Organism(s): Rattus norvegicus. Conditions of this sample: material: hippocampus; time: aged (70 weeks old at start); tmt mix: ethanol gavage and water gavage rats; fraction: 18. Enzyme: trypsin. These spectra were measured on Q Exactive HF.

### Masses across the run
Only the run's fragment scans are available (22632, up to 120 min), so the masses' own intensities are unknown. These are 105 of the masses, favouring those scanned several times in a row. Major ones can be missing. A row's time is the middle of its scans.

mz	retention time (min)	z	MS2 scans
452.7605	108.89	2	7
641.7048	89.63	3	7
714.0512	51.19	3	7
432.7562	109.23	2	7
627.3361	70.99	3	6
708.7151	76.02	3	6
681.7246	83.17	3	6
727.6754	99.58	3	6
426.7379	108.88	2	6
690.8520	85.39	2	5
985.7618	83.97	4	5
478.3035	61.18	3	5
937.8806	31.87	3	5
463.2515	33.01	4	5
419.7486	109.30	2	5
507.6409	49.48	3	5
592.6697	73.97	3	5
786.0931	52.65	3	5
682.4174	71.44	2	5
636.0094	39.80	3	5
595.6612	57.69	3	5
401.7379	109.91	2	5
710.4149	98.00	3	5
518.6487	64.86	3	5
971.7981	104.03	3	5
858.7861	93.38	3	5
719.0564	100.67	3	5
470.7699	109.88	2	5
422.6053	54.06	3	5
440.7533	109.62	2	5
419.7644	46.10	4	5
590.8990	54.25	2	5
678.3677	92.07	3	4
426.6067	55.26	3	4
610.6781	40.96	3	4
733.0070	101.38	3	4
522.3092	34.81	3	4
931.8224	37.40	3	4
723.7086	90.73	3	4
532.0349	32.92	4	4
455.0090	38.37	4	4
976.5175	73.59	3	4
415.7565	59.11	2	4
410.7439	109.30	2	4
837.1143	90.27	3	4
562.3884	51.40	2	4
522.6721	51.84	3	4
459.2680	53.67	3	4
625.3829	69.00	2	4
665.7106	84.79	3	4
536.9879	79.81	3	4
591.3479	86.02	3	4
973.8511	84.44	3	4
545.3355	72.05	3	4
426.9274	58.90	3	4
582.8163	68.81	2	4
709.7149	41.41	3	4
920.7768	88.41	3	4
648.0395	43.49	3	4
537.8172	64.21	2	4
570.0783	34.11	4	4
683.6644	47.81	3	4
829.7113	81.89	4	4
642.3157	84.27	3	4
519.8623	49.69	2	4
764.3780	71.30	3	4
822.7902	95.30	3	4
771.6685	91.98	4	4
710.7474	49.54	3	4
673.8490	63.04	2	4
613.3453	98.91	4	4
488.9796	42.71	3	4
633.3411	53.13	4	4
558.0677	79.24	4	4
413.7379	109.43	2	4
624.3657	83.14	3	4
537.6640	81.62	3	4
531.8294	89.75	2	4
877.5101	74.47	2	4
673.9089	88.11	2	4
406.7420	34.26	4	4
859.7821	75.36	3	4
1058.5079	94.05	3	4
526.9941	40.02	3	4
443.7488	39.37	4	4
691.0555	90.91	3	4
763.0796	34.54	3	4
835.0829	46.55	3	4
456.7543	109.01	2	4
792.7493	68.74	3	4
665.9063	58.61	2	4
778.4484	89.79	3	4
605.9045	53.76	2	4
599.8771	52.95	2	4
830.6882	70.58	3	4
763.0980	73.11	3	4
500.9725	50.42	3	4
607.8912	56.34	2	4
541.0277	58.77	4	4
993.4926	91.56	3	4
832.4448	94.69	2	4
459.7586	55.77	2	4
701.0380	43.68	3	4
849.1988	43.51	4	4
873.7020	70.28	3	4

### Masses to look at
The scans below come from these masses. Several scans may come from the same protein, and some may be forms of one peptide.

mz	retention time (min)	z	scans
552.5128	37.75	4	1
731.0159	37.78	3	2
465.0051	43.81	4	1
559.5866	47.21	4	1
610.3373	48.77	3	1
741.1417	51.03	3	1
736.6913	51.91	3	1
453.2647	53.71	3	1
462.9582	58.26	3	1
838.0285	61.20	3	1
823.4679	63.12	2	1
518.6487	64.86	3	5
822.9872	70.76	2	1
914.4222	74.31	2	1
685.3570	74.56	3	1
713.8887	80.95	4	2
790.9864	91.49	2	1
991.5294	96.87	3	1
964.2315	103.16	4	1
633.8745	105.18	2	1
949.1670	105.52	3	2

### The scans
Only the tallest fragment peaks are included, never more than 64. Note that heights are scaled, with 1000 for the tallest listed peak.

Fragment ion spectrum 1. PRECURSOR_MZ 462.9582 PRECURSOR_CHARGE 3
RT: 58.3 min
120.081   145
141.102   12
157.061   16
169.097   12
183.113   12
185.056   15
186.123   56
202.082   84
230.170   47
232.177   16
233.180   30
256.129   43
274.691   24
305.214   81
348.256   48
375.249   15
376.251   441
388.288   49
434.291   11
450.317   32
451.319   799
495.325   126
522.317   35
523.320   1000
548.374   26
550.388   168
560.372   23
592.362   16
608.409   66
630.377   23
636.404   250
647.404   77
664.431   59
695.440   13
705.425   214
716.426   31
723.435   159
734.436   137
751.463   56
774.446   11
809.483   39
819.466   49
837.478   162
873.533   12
Top candidate: [TMTpro]-AFISNVK[TMTpro], 99%
Protein: Cytoskeleton-associated protein 5 (Ckap5, A0A8I6ALB1)
Identified fragments: imm F = 120.081; int(SN) = 202.082; whole tag = 305.214; a1 = 348.256; b1 = 376.251; y1-NH3 = 434.291; y1 = 451.319; a2 = 495.325; b2 = 523.320; y2 = 550.388; a3 = 608.409; b3 = 636.404; y3-NH3 = 647.404; y3 = 664.431; a4 = 695.440; b4-H2O = 705.425; b4 = 723.435; y4-NH3 = 734.436; y4 = 751.463; a5 = 809.483; b5-H2O = 819.466; b5 = 837.478

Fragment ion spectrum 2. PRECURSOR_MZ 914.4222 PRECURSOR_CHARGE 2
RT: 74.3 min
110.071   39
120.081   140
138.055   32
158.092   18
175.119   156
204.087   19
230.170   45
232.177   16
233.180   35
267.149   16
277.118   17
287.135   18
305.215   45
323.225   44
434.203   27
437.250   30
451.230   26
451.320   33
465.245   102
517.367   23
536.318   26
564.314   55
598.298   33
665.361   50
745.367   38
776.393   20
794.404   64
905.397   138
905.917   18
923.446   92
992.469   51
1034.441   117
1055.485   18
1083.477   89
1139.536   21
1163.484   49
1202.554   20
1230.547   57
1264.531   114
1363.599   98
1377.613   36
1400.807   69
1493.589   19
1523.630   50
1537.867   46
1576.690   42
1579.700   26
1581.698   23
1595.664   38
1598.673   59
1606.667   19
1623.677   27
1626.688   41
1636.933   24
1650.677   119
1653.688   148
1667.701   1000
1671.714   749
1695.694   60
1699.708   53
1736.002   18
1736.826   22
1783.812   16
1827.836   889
Top candidate: [TMTpro]-C[Carbamidomethyl]VTEEC[Carbamidomethyl]FFFER, 99%
Protein: Fibroblast growth factor 2 (Fgf2, P13109)
Identified fragments: imm F = 120.081; y1-NH3 = 158.092; y1 = 175.119; y2-NH3 = 287.135; whole tag = 305.215; y3-NH3 = 434.203; a1 = 437.250; y3 = 451.230; b1 = 465.245; a2 = 536.318; b2 = 564.314; y4 = 598.298; b3 = 665.361; y5 = 745.367; b4-H2O = 776.393; b4 = 794.404; y6 = 905.397; prec-NH3++ = 905.917; b5 = 923.446; y7 = 1034.441; a6 = 1055.485; b6 = 1083.477; y8 = 1163.484; a7 = 1202.554; b7 = 1230.547; y9 = 1264.531; y10 = 1363.599; b8 = 1377.613; prec = 1827.836

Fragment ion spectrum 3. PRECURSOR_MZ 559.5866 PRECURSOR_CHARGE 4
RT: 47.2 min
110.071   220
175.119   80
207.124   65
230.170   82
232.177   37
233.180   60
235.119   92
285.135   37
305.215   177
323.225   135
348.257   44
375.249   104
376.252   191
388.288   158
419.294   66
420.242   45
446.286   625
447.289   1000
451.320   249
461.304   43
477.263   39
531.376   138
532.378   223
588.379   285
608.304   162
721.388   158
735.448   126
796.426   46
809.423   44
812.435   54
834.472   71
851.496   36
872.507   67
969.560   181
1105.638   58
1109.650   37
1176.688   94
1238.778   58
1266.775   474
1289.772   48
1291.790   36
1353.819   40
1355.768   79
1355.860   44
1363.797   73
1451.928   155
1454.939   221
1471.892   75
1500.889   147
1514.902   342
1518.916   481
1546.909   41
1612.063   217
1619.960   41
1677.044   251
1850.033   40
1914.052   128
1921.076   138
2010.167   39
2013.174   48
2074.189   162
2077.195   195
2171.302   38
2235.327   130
Top candidate: [TMTpro]-N[Deamidated]GMILK[TMTpro]PHFHK[TMTpro], 99%
Protein: Large ribosomal subunit protein eL13 (Rpl13, P41123)
Identified fragments: imm H = 110.071; whole tag = 305.215; b1 = 420.242; y1 = 451.320; b2 = 477.263; y2 = 588.379; b3 = 608.304; b4 = 721.388; y3 = 735.448; b5 = 834.472; y4 = 872.507; y5 = 969.560; a6 = 1238.778; b6 = 1266.775; b8 = 1500.889; prec = 2235.327

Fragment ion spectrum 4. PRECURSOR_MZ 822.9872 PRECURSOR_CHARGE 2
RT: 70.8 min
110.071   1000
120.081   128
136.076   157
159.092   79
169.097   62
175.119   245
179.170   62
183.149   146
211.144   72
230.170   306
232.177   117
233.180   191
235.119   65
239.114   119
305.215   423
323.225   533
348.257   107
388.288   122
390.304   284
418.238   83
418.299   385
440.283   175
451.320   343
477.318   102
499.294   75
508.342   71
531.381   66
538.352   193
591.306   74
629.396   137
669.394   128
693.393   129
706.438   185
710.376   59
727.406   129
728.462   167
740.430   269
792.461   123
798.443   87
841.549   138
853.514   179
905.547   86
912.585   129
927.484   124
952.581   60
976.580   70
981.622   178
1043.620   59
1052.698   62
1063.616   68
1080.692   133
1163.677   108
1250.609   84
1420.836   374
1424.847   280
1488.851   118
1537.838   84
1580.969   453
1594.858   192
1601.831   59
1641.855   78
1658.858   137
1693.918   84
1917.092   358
Top candidate: [TMTpro]-IM[Oxidation]QVIAMSK[TMTpro], 99%
Protein: Phospholipid phosphatase-related protein type 4 (Plppr4, Q7TMB7)
Identified fragments: whole tag = 305.215; a1 = 390.304; b1 = 418.299; y1 = 451.320; y2 = 538.352; b3-CH4SO = 629.396; y3 = 669.394; b3 = 693.393; b4-CH4SO = 728.462; y4 = 740.430; b4 = 792.461; b5-CH4SO = 841.549; y5 = 853.514; b5 = 905.547; b6-CH4SO = 912.585; y6 = 952.581; b6 = 976.580; b7-CH4SO = 1043.620; y7-NH3 = 1063.616; y8-CH4SO = 1163.677

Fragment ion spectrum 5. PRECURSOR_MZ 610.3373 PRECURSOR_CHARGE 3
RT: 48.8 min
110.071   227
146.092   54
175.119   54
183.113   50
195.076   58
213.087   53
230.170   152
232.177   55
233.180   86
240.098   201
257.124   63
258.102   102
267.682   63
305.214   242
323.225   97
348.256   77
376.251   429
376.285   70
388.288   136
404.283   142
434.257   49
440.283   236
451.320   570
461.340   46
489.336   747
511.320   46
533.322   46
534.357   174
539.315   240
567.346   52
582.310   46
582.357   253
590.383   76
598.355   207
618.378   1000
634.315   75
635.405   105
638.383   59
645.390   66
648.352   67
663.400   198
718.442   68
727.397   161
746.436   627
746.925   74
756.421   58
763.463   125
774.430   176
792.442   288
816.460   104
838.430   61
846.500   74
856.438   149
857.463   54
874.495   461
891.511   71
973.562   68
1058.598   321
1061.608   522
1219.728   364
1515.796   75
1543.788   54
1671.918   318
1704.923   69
Top candidate: [TMTpro]-ALEQQVEEM[Oxidation]K[TMTpro], 99%
Protein: Myosin-9 (Myh9, Q62812)
Identified fragments: int(QQ) = 257.124; whole tag = 305.214; a1 = 348.256; b1 = 376.251; y1 = 451.320; a2 = 461.340; b2 = 489.336; y2-CH4SO = 534.357; a3 = 590.383; y2 = 598.355; b3 = 618.378; y3-CH4SO = 663.400; a4 = 718.442; y3 = 727.397; b4 = 746.436; y4-CH4SO = 792.442; y4-H2O = 838.430; a5 = 846.500; y4 = 856.438; b5-NH3 = 857.463; b5 = 874.495; y5-CH4SO = 891.511; b6 = 973.562

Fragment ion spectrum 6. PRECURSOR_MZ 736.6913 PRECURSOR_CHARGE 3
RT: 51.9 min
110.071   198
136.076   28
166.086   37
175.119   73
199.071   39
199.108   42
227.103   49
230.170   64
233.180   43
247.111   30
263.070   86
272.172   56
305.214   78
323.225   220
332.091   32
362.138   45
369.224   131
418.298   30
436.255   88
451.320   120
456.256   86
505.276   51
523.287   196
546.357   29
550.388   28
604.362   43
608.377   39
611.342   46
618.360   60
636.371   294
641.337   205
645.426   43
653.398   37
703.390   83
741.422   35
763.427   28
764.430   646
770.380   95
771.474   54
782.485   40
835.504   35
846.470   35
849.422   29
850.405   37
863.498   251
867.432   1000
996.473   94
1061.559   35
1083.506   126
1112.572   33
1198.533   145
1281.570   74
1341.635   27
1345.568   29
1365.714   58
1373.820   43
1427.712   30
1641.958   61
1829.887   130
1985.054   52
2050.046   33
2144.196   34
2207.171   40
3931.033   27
Top candidate: [TMTpro]-MSLQVM[Oxidation]DSEPEGQSPPR, 99%
Protein: Phospholipid phosphatase-related protein type 4 (Plppr4, Q7TMB7)
Identified fragments: y1 = 175.119; int(EP-CO) = 199.108; int(EP) = 227.103; int(VM[Oxidation]) = 247.111; int(M[Oxidation]D) = 263.070; y2 = 272.172; whole tag = 305.214; int(VM[Oxidation]D) = 362.138; y3 = 369.224; b1 = 436.255; y4 = 456.256; b2-H2O = 505.276; b2 = 523.287; a3 = 608.377; b3-H2O = 618.360; b3 = 636.371; y6 = 641.337; b4 = 764.430; y7 = 770.380; a5 = 835.504; b5-NH3 = 846.470; y8-H2O = 849.422; y8-NH3 = 850.405; b5 = 863.498; y8 = 867.432; y9 = 996.473; b7-CH4SO = 1061.559; y10 = 1083.506; y11 = 1198.533; y12-CH4SO = 1281.570; b9 = 1341.635; y12 = 1345.568

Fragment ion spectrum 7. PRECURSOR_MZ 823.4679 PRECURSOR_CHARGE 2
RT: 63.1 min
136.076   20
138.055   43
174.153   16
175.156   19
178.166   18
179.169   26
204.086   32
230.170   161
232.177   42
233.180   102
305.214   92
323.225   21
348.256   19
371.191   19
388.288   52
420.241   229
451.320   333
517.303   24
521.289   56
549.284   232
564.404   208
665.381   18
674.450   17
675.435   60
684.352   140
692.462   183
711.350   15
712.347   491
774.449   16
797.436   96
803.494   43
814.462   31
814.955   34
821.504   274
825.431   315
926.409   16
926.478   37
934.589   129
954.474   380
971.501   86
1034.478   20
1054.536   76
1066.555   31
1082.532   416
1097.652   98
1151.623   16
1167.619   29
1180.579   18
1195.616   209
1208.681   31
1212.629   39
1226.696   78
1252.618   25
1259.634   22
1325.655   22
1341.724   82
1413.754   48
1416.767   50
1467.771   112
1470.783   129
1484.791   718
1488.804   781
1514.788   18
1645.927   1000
Top candidate: [TMTpro]-DEYIEQLK[TMTpro], 99%
Protein: Cytoskeleton-associated protein 5 (Ckap5, A0A8I6ALB1)
Identified fragments: imm Y = 136.076; whole tag = 305.214; int(IEQ) = 371.191; b1 = 420.241; y1 = 451.320; a2 = 521.289; b2 = 549.284; y2 = 564.404; y3-H2O = 674.450; y3-NH3 = 675.435; a3 = 684.352; y3 = 692.462; b3 = 712.347; a4 = 797.436; y4-H2O = 803.494; prec-H2O++ = 814.462; prec-NH3++ = 814.955; y4 = 821.504; b4 = 825.431; a5 = 926.478; y5 = 934.589; b5 = 954.474; a6 = 1054.536; b6 = 1082.532; y6 = 1097.652; a7 = 1167.619; b7 = 1195.616; y7-H2O = 1208.681; y7 = 1226.696; prec = 1645.927

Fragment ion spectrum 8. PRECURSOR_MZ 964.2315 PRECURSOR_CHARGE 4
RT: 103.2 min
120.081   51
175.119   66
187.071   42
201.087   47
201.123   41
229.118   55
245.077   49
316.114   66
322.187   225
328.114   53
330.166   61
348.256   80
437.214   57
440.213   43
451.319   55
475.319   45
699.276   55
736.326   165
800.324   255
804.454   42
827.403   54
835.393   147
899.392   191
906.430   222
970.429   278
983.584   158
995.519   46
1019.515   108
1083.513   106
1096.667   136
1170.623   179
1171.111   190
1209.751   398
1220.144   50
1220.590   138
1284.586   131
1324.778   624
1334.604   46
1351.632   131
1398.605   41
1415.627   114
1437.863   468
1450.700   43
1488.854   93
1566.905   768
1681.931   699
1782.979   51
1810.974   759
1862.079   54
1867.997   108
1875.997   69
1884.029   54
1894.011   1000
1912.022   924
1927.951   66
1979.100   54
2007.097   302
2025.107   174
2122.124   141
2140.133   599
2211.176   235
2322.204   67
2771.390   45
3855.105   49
Top candidate: [TMTpro]-K[TMTpro]MDLIDLEDETIDAEVMNSLAVTM[Oxidation]DDFR, 99%
Protein: Transitional endoplasmic reticulum ATPase (Vcp, P46462)
Identified fragments: imm F = 120.081; y1 = 175.119; int(DA) = 187.071; int(AE) = 201.087; int(SL) = 201.123; int(DL) = 229.118; int(ED) = 245.077; int(DAE) = 316.114; y2 = 322.187; int(TID) = 330.166; y3 = 437.214; y5 = 699.276; y6-CH4SO = 736.326; y6 = 800.324; y7-CH4SO = 835.393; y7 = 899.392; y8-CH4SO = 906.430; y8 = 970.429; b3 = 983.584; y9-CH4SO = 1019.515; y9 = 1083.513; b4 = 1096.667; b5 = 1209.751; b16++ = 1220.144; y11-CH4SO = 1220.590; y11 = 1284.586; b6 = 1324.778; y12-CH4SO = 1351.632; y12-NH3 = 1398.605; y12 = 1415.627; b7 = 1437.863; y13-CH4SO = 1450.700; b8 = 1566.905; b9 = 1681.931; a10 = 1782.979; b10 = 1810.974; a11 = 1884.029; b11-H2O = 1894.011; b11 = 1912.022; b12-H2O = 2007.097; b12 = 2025.107; b13-H2O = 2122.124; b13 = 2140.133; b14 = 2211.176; b15-H2O = 2322.204; b19 = 2771.390

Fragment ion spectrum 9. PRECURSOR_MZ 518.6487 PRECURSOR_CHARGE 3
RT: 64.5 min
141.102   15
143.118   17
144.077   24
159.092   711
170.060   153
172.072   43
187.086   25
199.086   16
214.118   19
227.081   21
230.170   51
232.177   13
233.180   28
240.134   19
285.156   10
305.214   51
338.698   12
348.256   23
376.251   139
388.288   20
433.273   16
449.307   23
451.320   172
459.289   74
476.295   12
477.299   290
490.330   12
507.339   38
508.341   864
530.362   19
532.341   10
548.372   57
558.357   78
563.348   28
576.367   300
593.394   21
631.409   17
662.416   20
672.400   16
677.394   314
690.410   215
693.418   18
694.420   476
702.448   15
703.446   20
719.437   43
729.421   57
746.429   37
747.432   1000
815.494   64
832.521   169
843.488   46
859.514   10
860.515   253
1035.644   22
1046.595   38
Top candidate: [TMTpro]-ATVNGLWGK[TMTpro], 99%
Protein: Zero beta-globin (Q63011)
Identified fragments: int(NG-CO) = 144.077; imm W = 159.092; int(NG) = 172.072; int(VN) = 214.118; int(NGL) = 285.156; whole tag = 305.214; a1 = 348.256; b1 = 376.251; a2 = 449.307; y1 = 451.320; b2-H2O = 459.289; b2 = 477.299; y2-H2O = 490.330; y2 = 508.341; a3 = 548.372; b3-H2O = 558.357; b3 = 576.367; a4 = 662.416; b4-H2O = 672.400; y3-NH3 = 677.394; b4 = 690.410; y3 = 694.420; a5 = 719.437; b5-H2O = 729.421; b5 = 747.432; a6 = 832.521; b6-NH3 = 843.488; b6 = 860.515; b7 = 1046.595

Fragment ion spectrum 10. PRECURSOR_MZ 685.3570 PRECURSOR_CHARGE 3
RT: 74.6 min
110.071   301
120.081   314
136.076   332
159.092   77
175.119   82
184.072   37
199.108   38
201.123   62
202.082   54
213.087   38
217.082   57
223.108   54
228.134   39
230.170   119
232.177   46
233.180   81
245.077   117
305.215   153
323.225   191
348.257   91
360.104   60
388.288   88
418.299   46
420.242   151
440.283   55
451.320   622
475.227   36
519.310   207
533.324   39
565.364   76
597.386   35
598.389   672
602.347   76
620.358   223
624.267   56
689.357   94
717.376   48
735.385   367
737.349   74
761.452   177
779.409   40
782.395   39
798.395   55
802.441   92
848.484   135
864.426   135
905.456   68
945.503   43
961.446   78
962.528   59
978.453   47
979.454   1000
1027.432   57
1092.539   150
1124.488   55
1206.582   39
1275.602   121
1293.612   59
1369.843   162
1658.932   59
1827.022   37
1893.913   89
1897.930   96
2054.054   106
Top candidate: [TMTpro]-DVTDEDLNSYFK[TMTpro], 99%
Protein: 3-hydroxyisobutyryl-CoA hydrolase, mitochondrial (Hibch, Q5XIE6)
Identified fragments: imm F = 120.081; imm Y = 136.076; int(NS-H2O) = 184.072; int(VT) = 201.123; int(NS) = 202.082; int(TD) = 217.082; int(LN) = 228.134; int(DE) = 245.077; whole tag = 305.215; int(DED) = 360.104; b1 = 420.242; y1 = 451.320; b2 = 519.310; y2 = 598.389; b3-H2O = 602.347; b3 = 620.358; b4-H2O = 717.376; b4 = 735.385; y3 = 761.452; y4 = 848.484; b5 = 864.426; y5-NH3 = 945.503; b6-H2O = 961.446; y5 = 962.528; b6 = 979.454; b7 = 1092.539; b8 = 1206.582; b9-H2O = 1275.602; b9 = 1293.612; prec = 2054.054

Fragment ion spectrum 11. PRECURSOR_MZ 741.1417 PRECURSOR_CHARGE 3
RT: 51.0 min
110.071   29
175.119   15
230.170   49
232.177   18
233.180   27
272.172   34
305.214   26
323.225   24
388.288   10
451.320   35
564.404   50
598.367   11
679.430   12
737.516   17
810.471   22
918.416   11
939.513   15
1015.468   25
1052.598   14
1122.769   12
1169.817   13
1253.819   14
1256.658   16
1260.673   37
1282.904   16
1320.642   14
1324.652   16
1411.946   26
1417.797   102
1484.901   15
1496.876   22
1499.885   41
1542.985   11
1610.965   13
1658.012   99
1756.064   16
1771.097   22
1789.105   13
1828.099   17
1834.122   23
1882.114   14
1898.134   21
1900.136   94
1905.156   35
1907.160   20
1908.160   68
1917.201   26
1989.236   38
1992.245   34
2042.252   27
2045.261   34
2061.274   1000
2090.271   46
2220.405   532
Top candidate: [TMTpro]-K[TMTpro]K[TMTpro]LEMDLK[TMTpro], 90%
Protein: Myosin-9 (Myh9, Q62812)
Identified fragments: whole tag = 305.214; y1 = 451.320; y2 = 564.404; y3 = 679.430; b1 = 737.516; y4 = 810.471; y5 = 939.513; y6 = 1052.598; b2 = 1169.817; b3 = 1282.904; b4 = 1411.946; y7 = 1484.901; b5 = 1542.985; b6 = 1658.012; b7 = 1771.097

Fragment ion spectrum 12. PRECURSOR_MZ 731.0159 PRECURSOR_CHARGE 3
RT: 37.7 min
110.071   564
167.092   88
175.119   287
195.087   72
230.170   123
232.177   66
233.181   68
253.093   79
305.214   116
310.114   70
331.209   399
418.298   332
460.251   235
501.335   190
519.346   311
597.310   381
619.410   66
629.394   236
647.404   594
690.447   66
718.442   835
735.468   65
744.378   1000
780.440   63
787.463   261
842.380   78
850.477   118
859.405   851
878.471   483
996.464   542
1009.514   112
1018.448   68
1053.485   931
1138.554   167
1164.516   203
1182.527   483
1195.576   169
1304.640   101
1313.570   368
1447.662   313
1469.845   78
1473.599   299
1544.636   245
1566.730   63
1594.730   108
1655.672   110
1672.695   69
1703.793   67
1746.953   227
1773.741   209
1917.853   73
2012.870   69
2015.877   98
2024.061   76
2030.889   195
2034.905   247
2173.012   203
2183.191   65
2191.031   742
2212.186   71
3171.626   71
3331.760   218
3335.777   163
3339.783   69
Top candidate: [TMTpro]-LTQAC[Carbamidomethyl]MEGHDFHEGVR, 99%
Protein: 3-hydroxyisobutyryl-CoA hydrolase, mitochondrial (Hibch, Q5XIE6)
Identified fragments: imm H = 110.071; int(GH-CO) = 167.092; y1 = 175.119; int(GH) = 195.087; int(HD) = 253.093; whole tag = 305.214; int(GHD) = 310.114; y3 = 331.209; b1 = 418.298; y4 = 460.251; b2-H2O = 501.335; b2 = 519.346; y5 = 597.310; a3 = 619.410; b3-H2O = 629.394; b3 = 647.404; a4 = 690.447; b4 = 718.442; y6 = 744.378; y7-NH3 = 842.380; a5 = 850.477; y7 = 859.405; b5 = 878.471; y8 = 996.464; b6 = 1009.514; y9 = 1053.485; b7 = 1138.554; y10-H2O = 1164.516; y10 = 1182.527; b8 = 1195.576; y11 = 1313.570; b10 = 1447.662; y12 = 1473.599; y13 = 1544.636; a11 = 1566.730; b11 = 1594.730; y14-NH3 = 1655.672; y14 = 1672.695; y15 = 1773.741; b14 = 1917.853; prec = 2191.031

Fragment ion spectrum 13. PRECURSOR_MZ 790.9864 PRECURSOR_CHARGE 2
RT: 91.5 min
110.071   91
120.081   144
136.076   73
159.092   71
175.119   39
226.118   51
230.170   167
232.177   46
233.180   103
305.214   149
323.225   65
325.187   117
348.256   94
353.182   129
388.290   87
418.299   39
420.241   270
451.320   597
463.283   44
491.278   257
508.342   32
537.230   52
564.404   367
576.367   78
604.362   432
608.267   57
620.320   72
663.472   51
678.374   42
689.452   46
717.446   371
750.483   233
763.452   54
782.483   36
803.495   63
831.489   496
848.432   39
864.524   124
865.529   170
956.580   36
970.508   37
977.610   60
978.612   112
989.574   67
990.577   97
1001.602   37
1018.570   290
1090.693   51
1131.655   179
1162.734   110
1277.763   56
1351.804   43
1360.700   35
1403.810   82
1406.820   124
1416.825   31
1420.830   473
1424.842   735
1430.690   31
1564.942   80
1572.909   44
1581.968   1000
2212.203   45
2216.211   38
Top candidate: [TMTpro]-DALLNWLK[TMTpro], 99%
Protein: Phosphatidylinositol 4,5-bisphosphate 3-kinase catalytic subunit beta isoform (Pik3cb, Q9Z1L0)
Identified fragments: imm W = 159.092; whole tag = 305.214; b1 = 420.241; y1 = 451.320; a2 = 463.283; b2 = 491.278; y2 = 564.404; a3 = 576.367; b3 = 604.362; a4 = 689.452; b4 = 717.446; y3 = 750.483; a5 = 803.495; b5 = 831.489; y4 = 864.524; y5 = 977.610; y6 = 1090.693

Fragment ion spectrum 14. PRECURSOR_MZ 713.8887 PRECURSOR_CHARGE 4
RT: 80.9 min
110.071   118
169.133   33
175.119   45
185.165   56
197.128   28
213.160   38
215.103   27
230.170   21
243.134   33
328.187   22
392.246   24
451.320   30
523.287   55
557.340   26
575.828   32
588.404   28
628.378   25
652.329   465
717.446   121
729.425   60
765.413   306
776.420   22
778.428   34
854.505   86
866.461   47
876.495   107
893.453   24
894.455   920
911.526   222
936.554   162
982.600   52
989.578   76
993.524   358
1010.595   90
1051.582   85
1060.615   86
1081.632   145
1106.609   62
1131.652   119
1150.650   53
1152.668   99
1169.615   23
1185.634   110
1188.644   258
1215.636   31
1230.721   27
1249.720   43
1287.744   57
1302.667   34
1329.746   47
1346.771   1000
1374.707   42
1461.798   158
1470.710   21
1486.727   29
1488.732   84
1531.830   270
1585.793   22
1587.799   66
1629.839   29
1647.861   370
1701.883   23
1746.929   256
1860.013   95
Top candidate: [TMTpro]-SMEIEVLVDADPVVDNSQK[TMTpro]R, 99%
Protein: Cytosolic acyl coenzyme A thioester hydrolase (Acot7, Q64559)
Identified fragments: int(PV-CO) = 169.133; y1 = 175.119; int(VL-CO) = 185.165; int(PV) = 197.128; int(VL) = 213.160; int(VD) = 215.103; int(EI) = 243.134; int(LVD) = 328.187; b1 = 392.246; b2 = 523.287; y7++ = 575.828; b3 = 652.329; b4 = 765.413; a5 = 866.461; b5 = 894.455; y5 = 936.554; b6 = 993.524; y6 = 1051.582; b7 = 1106.609; y7 = 1150.650; y8 = 1249.720; y9-NH3 = 1329.746; y9 = 1346.771; y10 = 1461.798; y12-H2O = 1629.839; y12 = 1647.861; y13 = 1746.929; y14 = 1860.013

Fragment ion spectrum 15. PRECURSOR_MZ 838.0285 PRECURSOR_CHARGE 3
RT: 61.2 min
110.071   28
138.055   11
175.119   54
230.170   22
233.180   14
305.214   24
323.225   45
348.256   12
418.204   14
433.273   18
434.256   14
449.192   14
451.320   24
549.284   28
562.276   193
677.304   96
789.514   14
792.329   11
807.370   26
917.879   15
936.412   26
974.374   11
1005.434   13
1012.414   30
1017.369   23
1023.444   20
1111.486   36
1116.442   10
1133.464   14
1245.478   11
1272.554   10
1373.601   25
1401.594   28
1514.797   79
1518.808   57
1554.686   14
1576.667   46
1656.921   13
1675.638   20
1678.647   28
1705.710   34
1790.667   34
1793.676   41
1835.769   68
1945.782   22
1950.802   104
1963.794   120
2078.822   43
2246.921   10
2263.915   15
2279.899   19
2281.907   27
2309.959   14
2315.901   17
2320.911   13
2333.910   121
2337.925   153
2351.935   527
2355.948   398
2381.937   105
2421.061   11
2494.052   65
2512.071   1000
Top candidate: no peptide assigned

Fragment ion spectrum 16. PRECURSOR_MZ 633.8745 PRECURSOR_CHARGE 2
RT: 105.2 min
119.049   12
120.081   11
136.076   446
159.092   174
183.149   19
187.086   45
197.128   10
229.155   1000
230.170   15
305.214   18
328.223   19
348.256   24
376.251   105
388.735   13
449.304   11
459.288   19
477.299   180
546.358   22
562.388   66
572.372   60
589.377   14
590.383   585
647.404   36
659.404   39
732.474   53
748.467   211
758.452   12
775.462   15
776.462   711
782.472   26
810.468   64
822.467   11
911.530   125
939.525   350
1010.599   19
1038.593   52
Top candidate: [TMTpro]-ATLWYVPL, 99%
Protein: Cytosolic acyl coenzyme A thioester hydrolase (Acot7, Q64559)
Identified fragments: imm Y = 136.076; imm W = 159.092; int(VP) = 197.128; y2 = 229.155; whole tag = 305.214; y3 = 328.223; a1 = 348.256; b1 = 376.251; a2 = 449.304; b2-H2O = 459.288; b2 = 477.299; a3 = 562.388; b3-H2O = 572.372; b3 = 590.383; a4 = 748.467; b4-H2O = 758.452; b4 = 776.462; a5 = 911.530; b5 = 939.525; a6 = 1010.599; b6 = 1038.593

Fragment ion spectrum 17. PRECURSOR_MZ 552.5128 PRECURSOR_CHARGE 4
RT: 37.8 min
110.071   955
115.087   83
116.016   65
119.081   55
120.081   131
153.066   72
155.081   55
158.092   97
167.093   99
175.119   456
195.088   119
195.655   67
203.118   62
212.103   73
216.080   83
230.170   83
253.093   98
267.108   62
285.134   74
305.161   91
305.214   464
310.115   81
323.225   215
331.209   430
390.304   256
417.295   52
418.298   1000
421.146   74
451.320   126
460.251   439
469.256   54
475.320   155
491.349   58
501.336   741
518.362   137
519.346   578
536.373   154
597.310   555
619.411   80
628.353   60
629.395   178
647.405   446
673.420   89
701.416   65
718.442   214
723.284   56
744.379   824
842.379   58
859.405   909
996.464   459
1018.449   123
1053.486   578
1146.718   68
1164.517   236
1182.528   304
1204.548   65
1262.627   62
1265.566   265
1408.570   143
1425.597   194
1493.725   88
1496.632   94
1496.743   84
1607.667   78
Relative to scan 12, the neutral mass is about 16.00 Da heavier. Recurring here: scan 12's y3, y4, y5, y6, y7, y8, y9 and y10.
Top candidate: [TMTpro]-LTQAC[Carbamidomethyl]M[Oxidation]EGHDFHEGVR, 99%
Protein: 3-hydroxyisobutyryl-CoA hydrolase, mitochondrial (Hibch, Q5XIE6)
Identified fragments: imm H = 110.071; imm F = 120.081; y1-NH3 = 158.092; int(GH-CO) = 167.093; y1 = 175.119; int(GH) = 195.088; int(HD) = 253.093; int(HE) = 267.108; int(FH) = 285.134; whole tag = 305.214; int(GHD) = 310.115; y3 = 331.209; a1 = 390.304; b1 = 418.298; y4 = 460.251; a2 = 491.349; b2-H2O = 501.336; b2 = 519.346; y5 = 597.310; a3 = 619.411; b3-H2O = 629.395; b3 = 647.405; b4-NH3 = 701.416; b4 = 718.442; y6 = 744.379; y7-NH3 = 842.379; y7 = 859.405; y8 = 996.464; y9 = 1053.486; y10-H2O = 1164.517; y10 = 1182.528; y11-CH4SO = 1265.566; y12-CH4SO = 1425.597; y13-CH4SO = 1496.632

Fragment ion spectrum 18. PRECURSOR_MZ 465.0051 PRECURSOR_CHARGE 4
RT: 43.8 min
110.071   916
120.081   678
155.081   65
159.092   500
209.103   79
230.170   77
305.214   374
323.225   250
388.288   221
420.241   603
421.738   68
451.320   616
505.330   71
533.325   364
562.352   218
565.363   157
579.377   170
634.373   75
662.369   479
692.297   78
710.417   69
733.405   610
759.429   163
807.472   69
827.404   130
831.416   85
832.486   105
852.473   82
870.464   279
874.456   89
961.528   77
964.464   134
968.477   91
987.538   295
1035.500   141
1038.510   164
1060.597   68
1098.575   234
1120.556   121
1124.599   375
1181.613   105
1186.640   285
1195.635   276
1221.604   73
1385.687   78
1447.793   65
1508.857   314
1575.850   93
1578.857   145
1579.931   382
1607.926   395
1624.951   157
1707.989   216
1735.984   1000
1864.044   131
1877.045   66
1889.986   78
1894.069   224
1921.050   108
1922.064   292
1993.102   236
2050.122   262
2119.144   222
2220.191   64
Top candidate: [TMTpro]-DLEAHIDTANK[TMTpro] with a sodium ion in place of a proton (+21.982 Da); the site is not settled, 90%
Protein: Myosin-9 (Myh9, Q62812)
Identified fragments: imm H = 110.071; whole tag = 305.214; b1 = 420.241; y1 = 451.320; a2 = 505.330; b2 = 533.325; y2 = 565.363; a3 = 634.373; b3 = 662.369; b4 = 733.405; b5 = 870.464; y5 = 874.456; y6 = 987.538; b7 = 1120.556; y7 = 1124.599; y8 = 1195.635; b8 = 1221.604

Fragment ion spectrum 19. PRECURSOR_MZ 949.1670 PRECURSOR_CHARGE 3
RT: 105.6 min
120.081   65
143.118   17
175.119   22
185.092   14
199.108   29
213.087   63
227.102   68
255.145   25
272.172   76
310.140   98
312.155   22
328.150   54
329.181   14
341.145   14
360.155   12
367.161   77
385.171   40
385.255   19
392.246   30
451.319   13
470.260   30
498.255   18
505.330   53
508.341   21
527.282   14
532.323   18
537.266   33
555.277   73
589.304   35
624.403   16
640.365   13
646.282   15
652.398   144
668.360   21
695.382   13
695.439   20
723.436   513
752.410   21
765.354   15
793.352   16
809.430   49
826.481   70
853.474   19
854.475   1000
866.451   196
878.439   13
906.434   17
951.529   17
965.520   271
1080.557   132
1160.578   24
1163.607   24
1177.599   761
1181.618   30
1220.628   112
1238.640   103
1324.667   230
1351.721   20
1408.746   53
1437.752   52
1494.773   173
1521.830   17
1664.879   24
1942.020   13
Top candidate: [TMTpro]-SLFAMPETGIGLFPDVGGGYFLPR, 99%
Protein: 3-hydroxyisobutyryl-CoA hydrolase, mitochondrial (Hibch, Q5XIE6)
Identified fragments: imm F = 120.081; y1 = 175.119; int(PD-CO) = 185.092; int(PE-CO) = 199.108; int(PD) = 213.087; int(PE) = 227.102; y2-NH3 = 255.145; y2 = 272.172; int(PET-H2O) = 310.140; int(PDV) = 312.155; int(PET) = 328.150; int(TGIG) = 329.181; int(FPD) = 360.155; int(PETG) = 385.171; y3 = 385.255; b1 = 392.246; int(PETGI) = 498.255; b2 = 505.330; y4 = 532.323; int(PETGIG) = 555.277; y11++ = 589.304; a3 = 624.403; b3 = 652.398; y5 = 695.382; a4 = 695.439; b4 = 723.436; y6 = 752.410; y7 = 809.430; a5 = 826.481; b5 = 854.475; y8 = 866.451; b6 = 951.529; y9 = 965.520; y11-NH3 = 1160.578; b8-H2O = 1163.607; y11 = 1177.599; b8 = 1181.618; b9-H2O = 1220.628; b9 = 1238.640; y12 = 1324.667; b10 = 1351.721; b11 = 1408.746; y13 = 1437.752; y14 = 1494.773; b12 = 1521.830; y16 = 1664.879

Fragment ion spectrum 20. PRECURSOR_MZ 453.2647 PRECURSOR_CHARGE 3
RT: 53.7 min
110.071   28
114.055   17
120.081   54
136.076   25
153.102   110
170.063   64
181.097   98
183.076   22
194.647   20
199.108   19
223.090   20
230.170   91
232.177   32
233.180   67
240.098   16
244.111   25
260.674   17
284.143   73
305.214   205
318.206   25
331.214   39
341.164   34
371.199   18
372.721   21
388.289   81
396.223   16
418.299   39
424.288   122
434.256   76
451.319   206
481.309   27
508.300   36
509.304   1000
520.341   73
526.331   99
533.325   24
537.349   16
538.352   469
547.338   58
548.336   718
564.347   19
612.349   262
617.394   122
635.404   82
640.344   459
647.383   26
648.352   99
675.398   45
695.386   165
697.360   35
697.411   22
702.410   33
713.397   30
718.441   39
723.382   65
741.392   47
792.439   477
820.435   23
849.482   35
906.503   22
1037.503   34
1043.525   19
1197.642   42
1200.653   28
Top candidate: [TMTpro]-FGMT[Dehydrated]PSK[TMTpro], 80%; or [TMTpro]-FGMTPS[Dehydrated]K[TMTpro], 5%
The peaks do not settle the modification site.
Protein: Transitional endoplasmic reticulum ATPase (Vcp, P46462)
Identified fragments (first sequence): imm F = 120.081; int(T[Dehydrated]P-CO) = 153.102; int(T[Dehydrated]P) = 181.097; y2-H2O++ = 260.674; whole tag = 305.214; y3++ = 318.206; a1 = 424.288; y1 = 451.319; a2 = 481.309; b2 = 509.304; y2-H2O = 520.341; y2 = 538.352; a3 = 612.349; y3-H2O = 617.394; y3 = 635.404; b3 = 640.344; a4 = 695.386; y4 = 718.441; b4 = 723.382; a5 = 792.439; b5 = 820.435; y5 = 849.482; y6 = 906.503

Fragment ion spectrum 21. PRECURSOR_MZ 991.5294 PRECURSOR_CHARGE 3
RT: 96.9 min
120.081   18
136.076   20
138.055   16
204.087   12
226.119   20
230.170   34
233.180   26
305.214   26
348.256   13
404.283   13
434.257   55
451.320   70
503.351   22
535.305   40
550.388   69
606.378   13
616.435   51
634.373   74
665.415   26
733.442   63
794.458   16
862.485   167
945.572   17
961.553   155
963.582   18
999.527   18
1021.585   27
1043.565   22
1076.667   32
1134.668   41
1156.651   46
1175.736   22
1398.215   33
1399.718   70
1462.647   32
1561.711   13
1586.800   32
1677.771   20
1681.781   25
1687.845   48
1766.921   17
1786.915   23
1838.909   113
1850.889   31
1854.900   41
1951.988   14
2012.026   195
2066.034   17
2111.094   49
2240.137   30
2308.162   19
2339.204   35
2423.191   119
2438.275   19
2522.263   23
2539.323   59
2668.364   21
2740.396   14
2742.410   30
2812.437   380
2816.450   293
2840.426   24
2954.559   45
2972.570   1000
Top candidate: [TMTpro]-ETVVEVPQVTWEDIGGLEDVK[TMTpro], carrying a sodium ion in place of a proton (+21.982 Da) at an undetermined site, 90%
Protein: Transitional endoplasmic reticulum ATPase (Vcp, P46462)
Identified fragments: whole tag = 305.214; b1 = 434.257; y1 = 451.320; b2 = 535.305; y2 = 550.388; a3 = 606.378; b3 = 634.373; y3 = 665.415; b4 = 733.442; y4 = 794.458; b5 = 862.485; b6 = 961.553; y7 = 1021.585; y8 = 1134.668; y11 = 1586.800; y12 = 1687.845; y13 = 1786.915; b13 = 1838.909; b14 = 1951.988; y15 = 2012.026; b16 = 2066.034; y16 = 2111.094; y17 = 2240.137; b18 = 2308.162; y18 = 2339.204; b19 = 2423.191; y19 = 2438.275; b20 = 2522.263; y20 = 2539.323; prec = 2972.570

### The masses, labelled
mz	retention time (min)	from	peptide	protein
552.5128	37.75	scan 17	[TMTpro]-LTQAC[Carbamidomethyl]M[Oxidation]EGHDFHEGVR	Hibch
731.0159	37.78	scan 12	[TMTpro]-LTQAC[Carbamidomethyl]MEGHDFHEGVR	Hibch
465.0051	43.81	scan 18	[TMTpro]-DLEAHIDTANK[TMTpro] with a sodium ion in place of a proton (+21.982 Da); the site is not settled	Myh9
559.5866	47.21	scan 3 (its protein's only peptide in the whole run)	[TMTpro]-N[Deamidated]GMILK[TMTpro]PHFHK[TMTpro]	Rpl13 (rests on one peptide)
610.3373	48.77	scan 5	[TMTpro]-ALEQQVEEM[Oxidation]K[TMTpro]	Myh9
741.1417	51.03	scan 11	[TMTpro]-K[TMTpro]K[TMTpro]LEMDLK[TMTpro]	Myh9
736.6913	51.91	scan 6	[TMTpro]-MSLQVM[Oxidation]DSEPEGQSPPR	Plppr4
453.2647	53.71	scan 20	[TMTpro]-FGMT[Dehydrated]PSK[TMTpro] (site uncertain)	Vcp
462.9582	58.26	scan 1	[TMTpro]-AFISNVK[TMTpro]	Ckap5
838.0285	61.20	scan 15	no label	-
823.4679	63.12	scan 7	[TMTpro]-DEYIEQLK[TMTpro]	Ckap5
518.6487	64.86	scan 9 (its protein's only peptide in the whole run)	[TMTpro]-ATVNGLWGK[TMTpro]	Zero beta-globin (Q63011) (rests on one peptide)
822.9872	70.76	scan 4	[TMTpro]-IM[Oxidation]QVIAMSK[TMTpro]	Plppr4
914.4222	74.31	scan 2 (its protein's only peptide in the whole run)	[TMTpro]-C[Carbamidomethyl]VTEEC[Carbamidomethyl]FFFER	Fgf2 (rests on one peptide)
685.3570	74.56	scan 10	[TMTpro]-DVTDEDLNSYFK[TMTpro]	Hibch
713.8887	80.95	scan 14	[TMTpro]-SMEIEVLVDADPVVDNSQK[TMTpro]R	Acot7
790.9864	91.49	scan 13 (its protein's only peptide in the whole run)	[TMTpro]-DALLNWLK[TMTpro]	Pik3cb (rests on one peptide)
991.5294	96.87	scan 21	[TMTpro]-ETVVEVPQVTWEDIGGLEDVK[TMTpro] with a sodium ion in place of a proton (+21.982 Da); the site is not settled	Vcp
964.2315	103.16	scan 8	[TMTpro]-K[TMTpro]MDLIDLEDETIDAEVMNSLAVTM[Oxidation]DDFR	Vcp
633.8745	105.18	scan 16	[TMTpro]-ATLWYVPL	Acot7
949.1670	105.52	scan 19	[TMTpro]-SLFAMPETGIGLFPDVGGGYFLPR	Hibch

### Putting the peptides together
- Scans 1 and 7: 2 peptides of Cytoskeleton-associated protein 5 (Ckap5, A0A8I6ALB1). These scans cover residues 755-761 and 1190-1197 of its 2040 residues.
- Scans 4 and 6: 2 peptides of Phospholipid phosphatase-related protein type 4 (Plppr4, Q7TMB7). These scans cover residues 461-477 and 578-586 of its 766 residues.
- Scans 5, 11 and 18: 3 peptides of Myosin-9 (Myh9, Q62812). These scans cover residues 1530-1539 and 1614-1632 of its 1961 residues.
- Scans 8, 20 and 21: 3 peptides of Transitional endoplasmic reticulum ATPase (Vcp, P46462). These scans cover residues 426-453, 466-486 and 506-512 of its 806 residues.
- Scans 10, 12, 17 and 19: 3 peptides of 3-hydroxyisobutyryl-CoA hydrolase, mitochondrial (Hibch, Q5XIE6). These scans cover residues 162-185, 331-346 and 365-376 of its 385 residues.
- Scans 14 and 16: 2 peptides of Cytosolic acyl coenzyme A thioester hydrolase (Acot7, Q64559). These scans cover residues 159-166 and 304-323 of its 381 residues.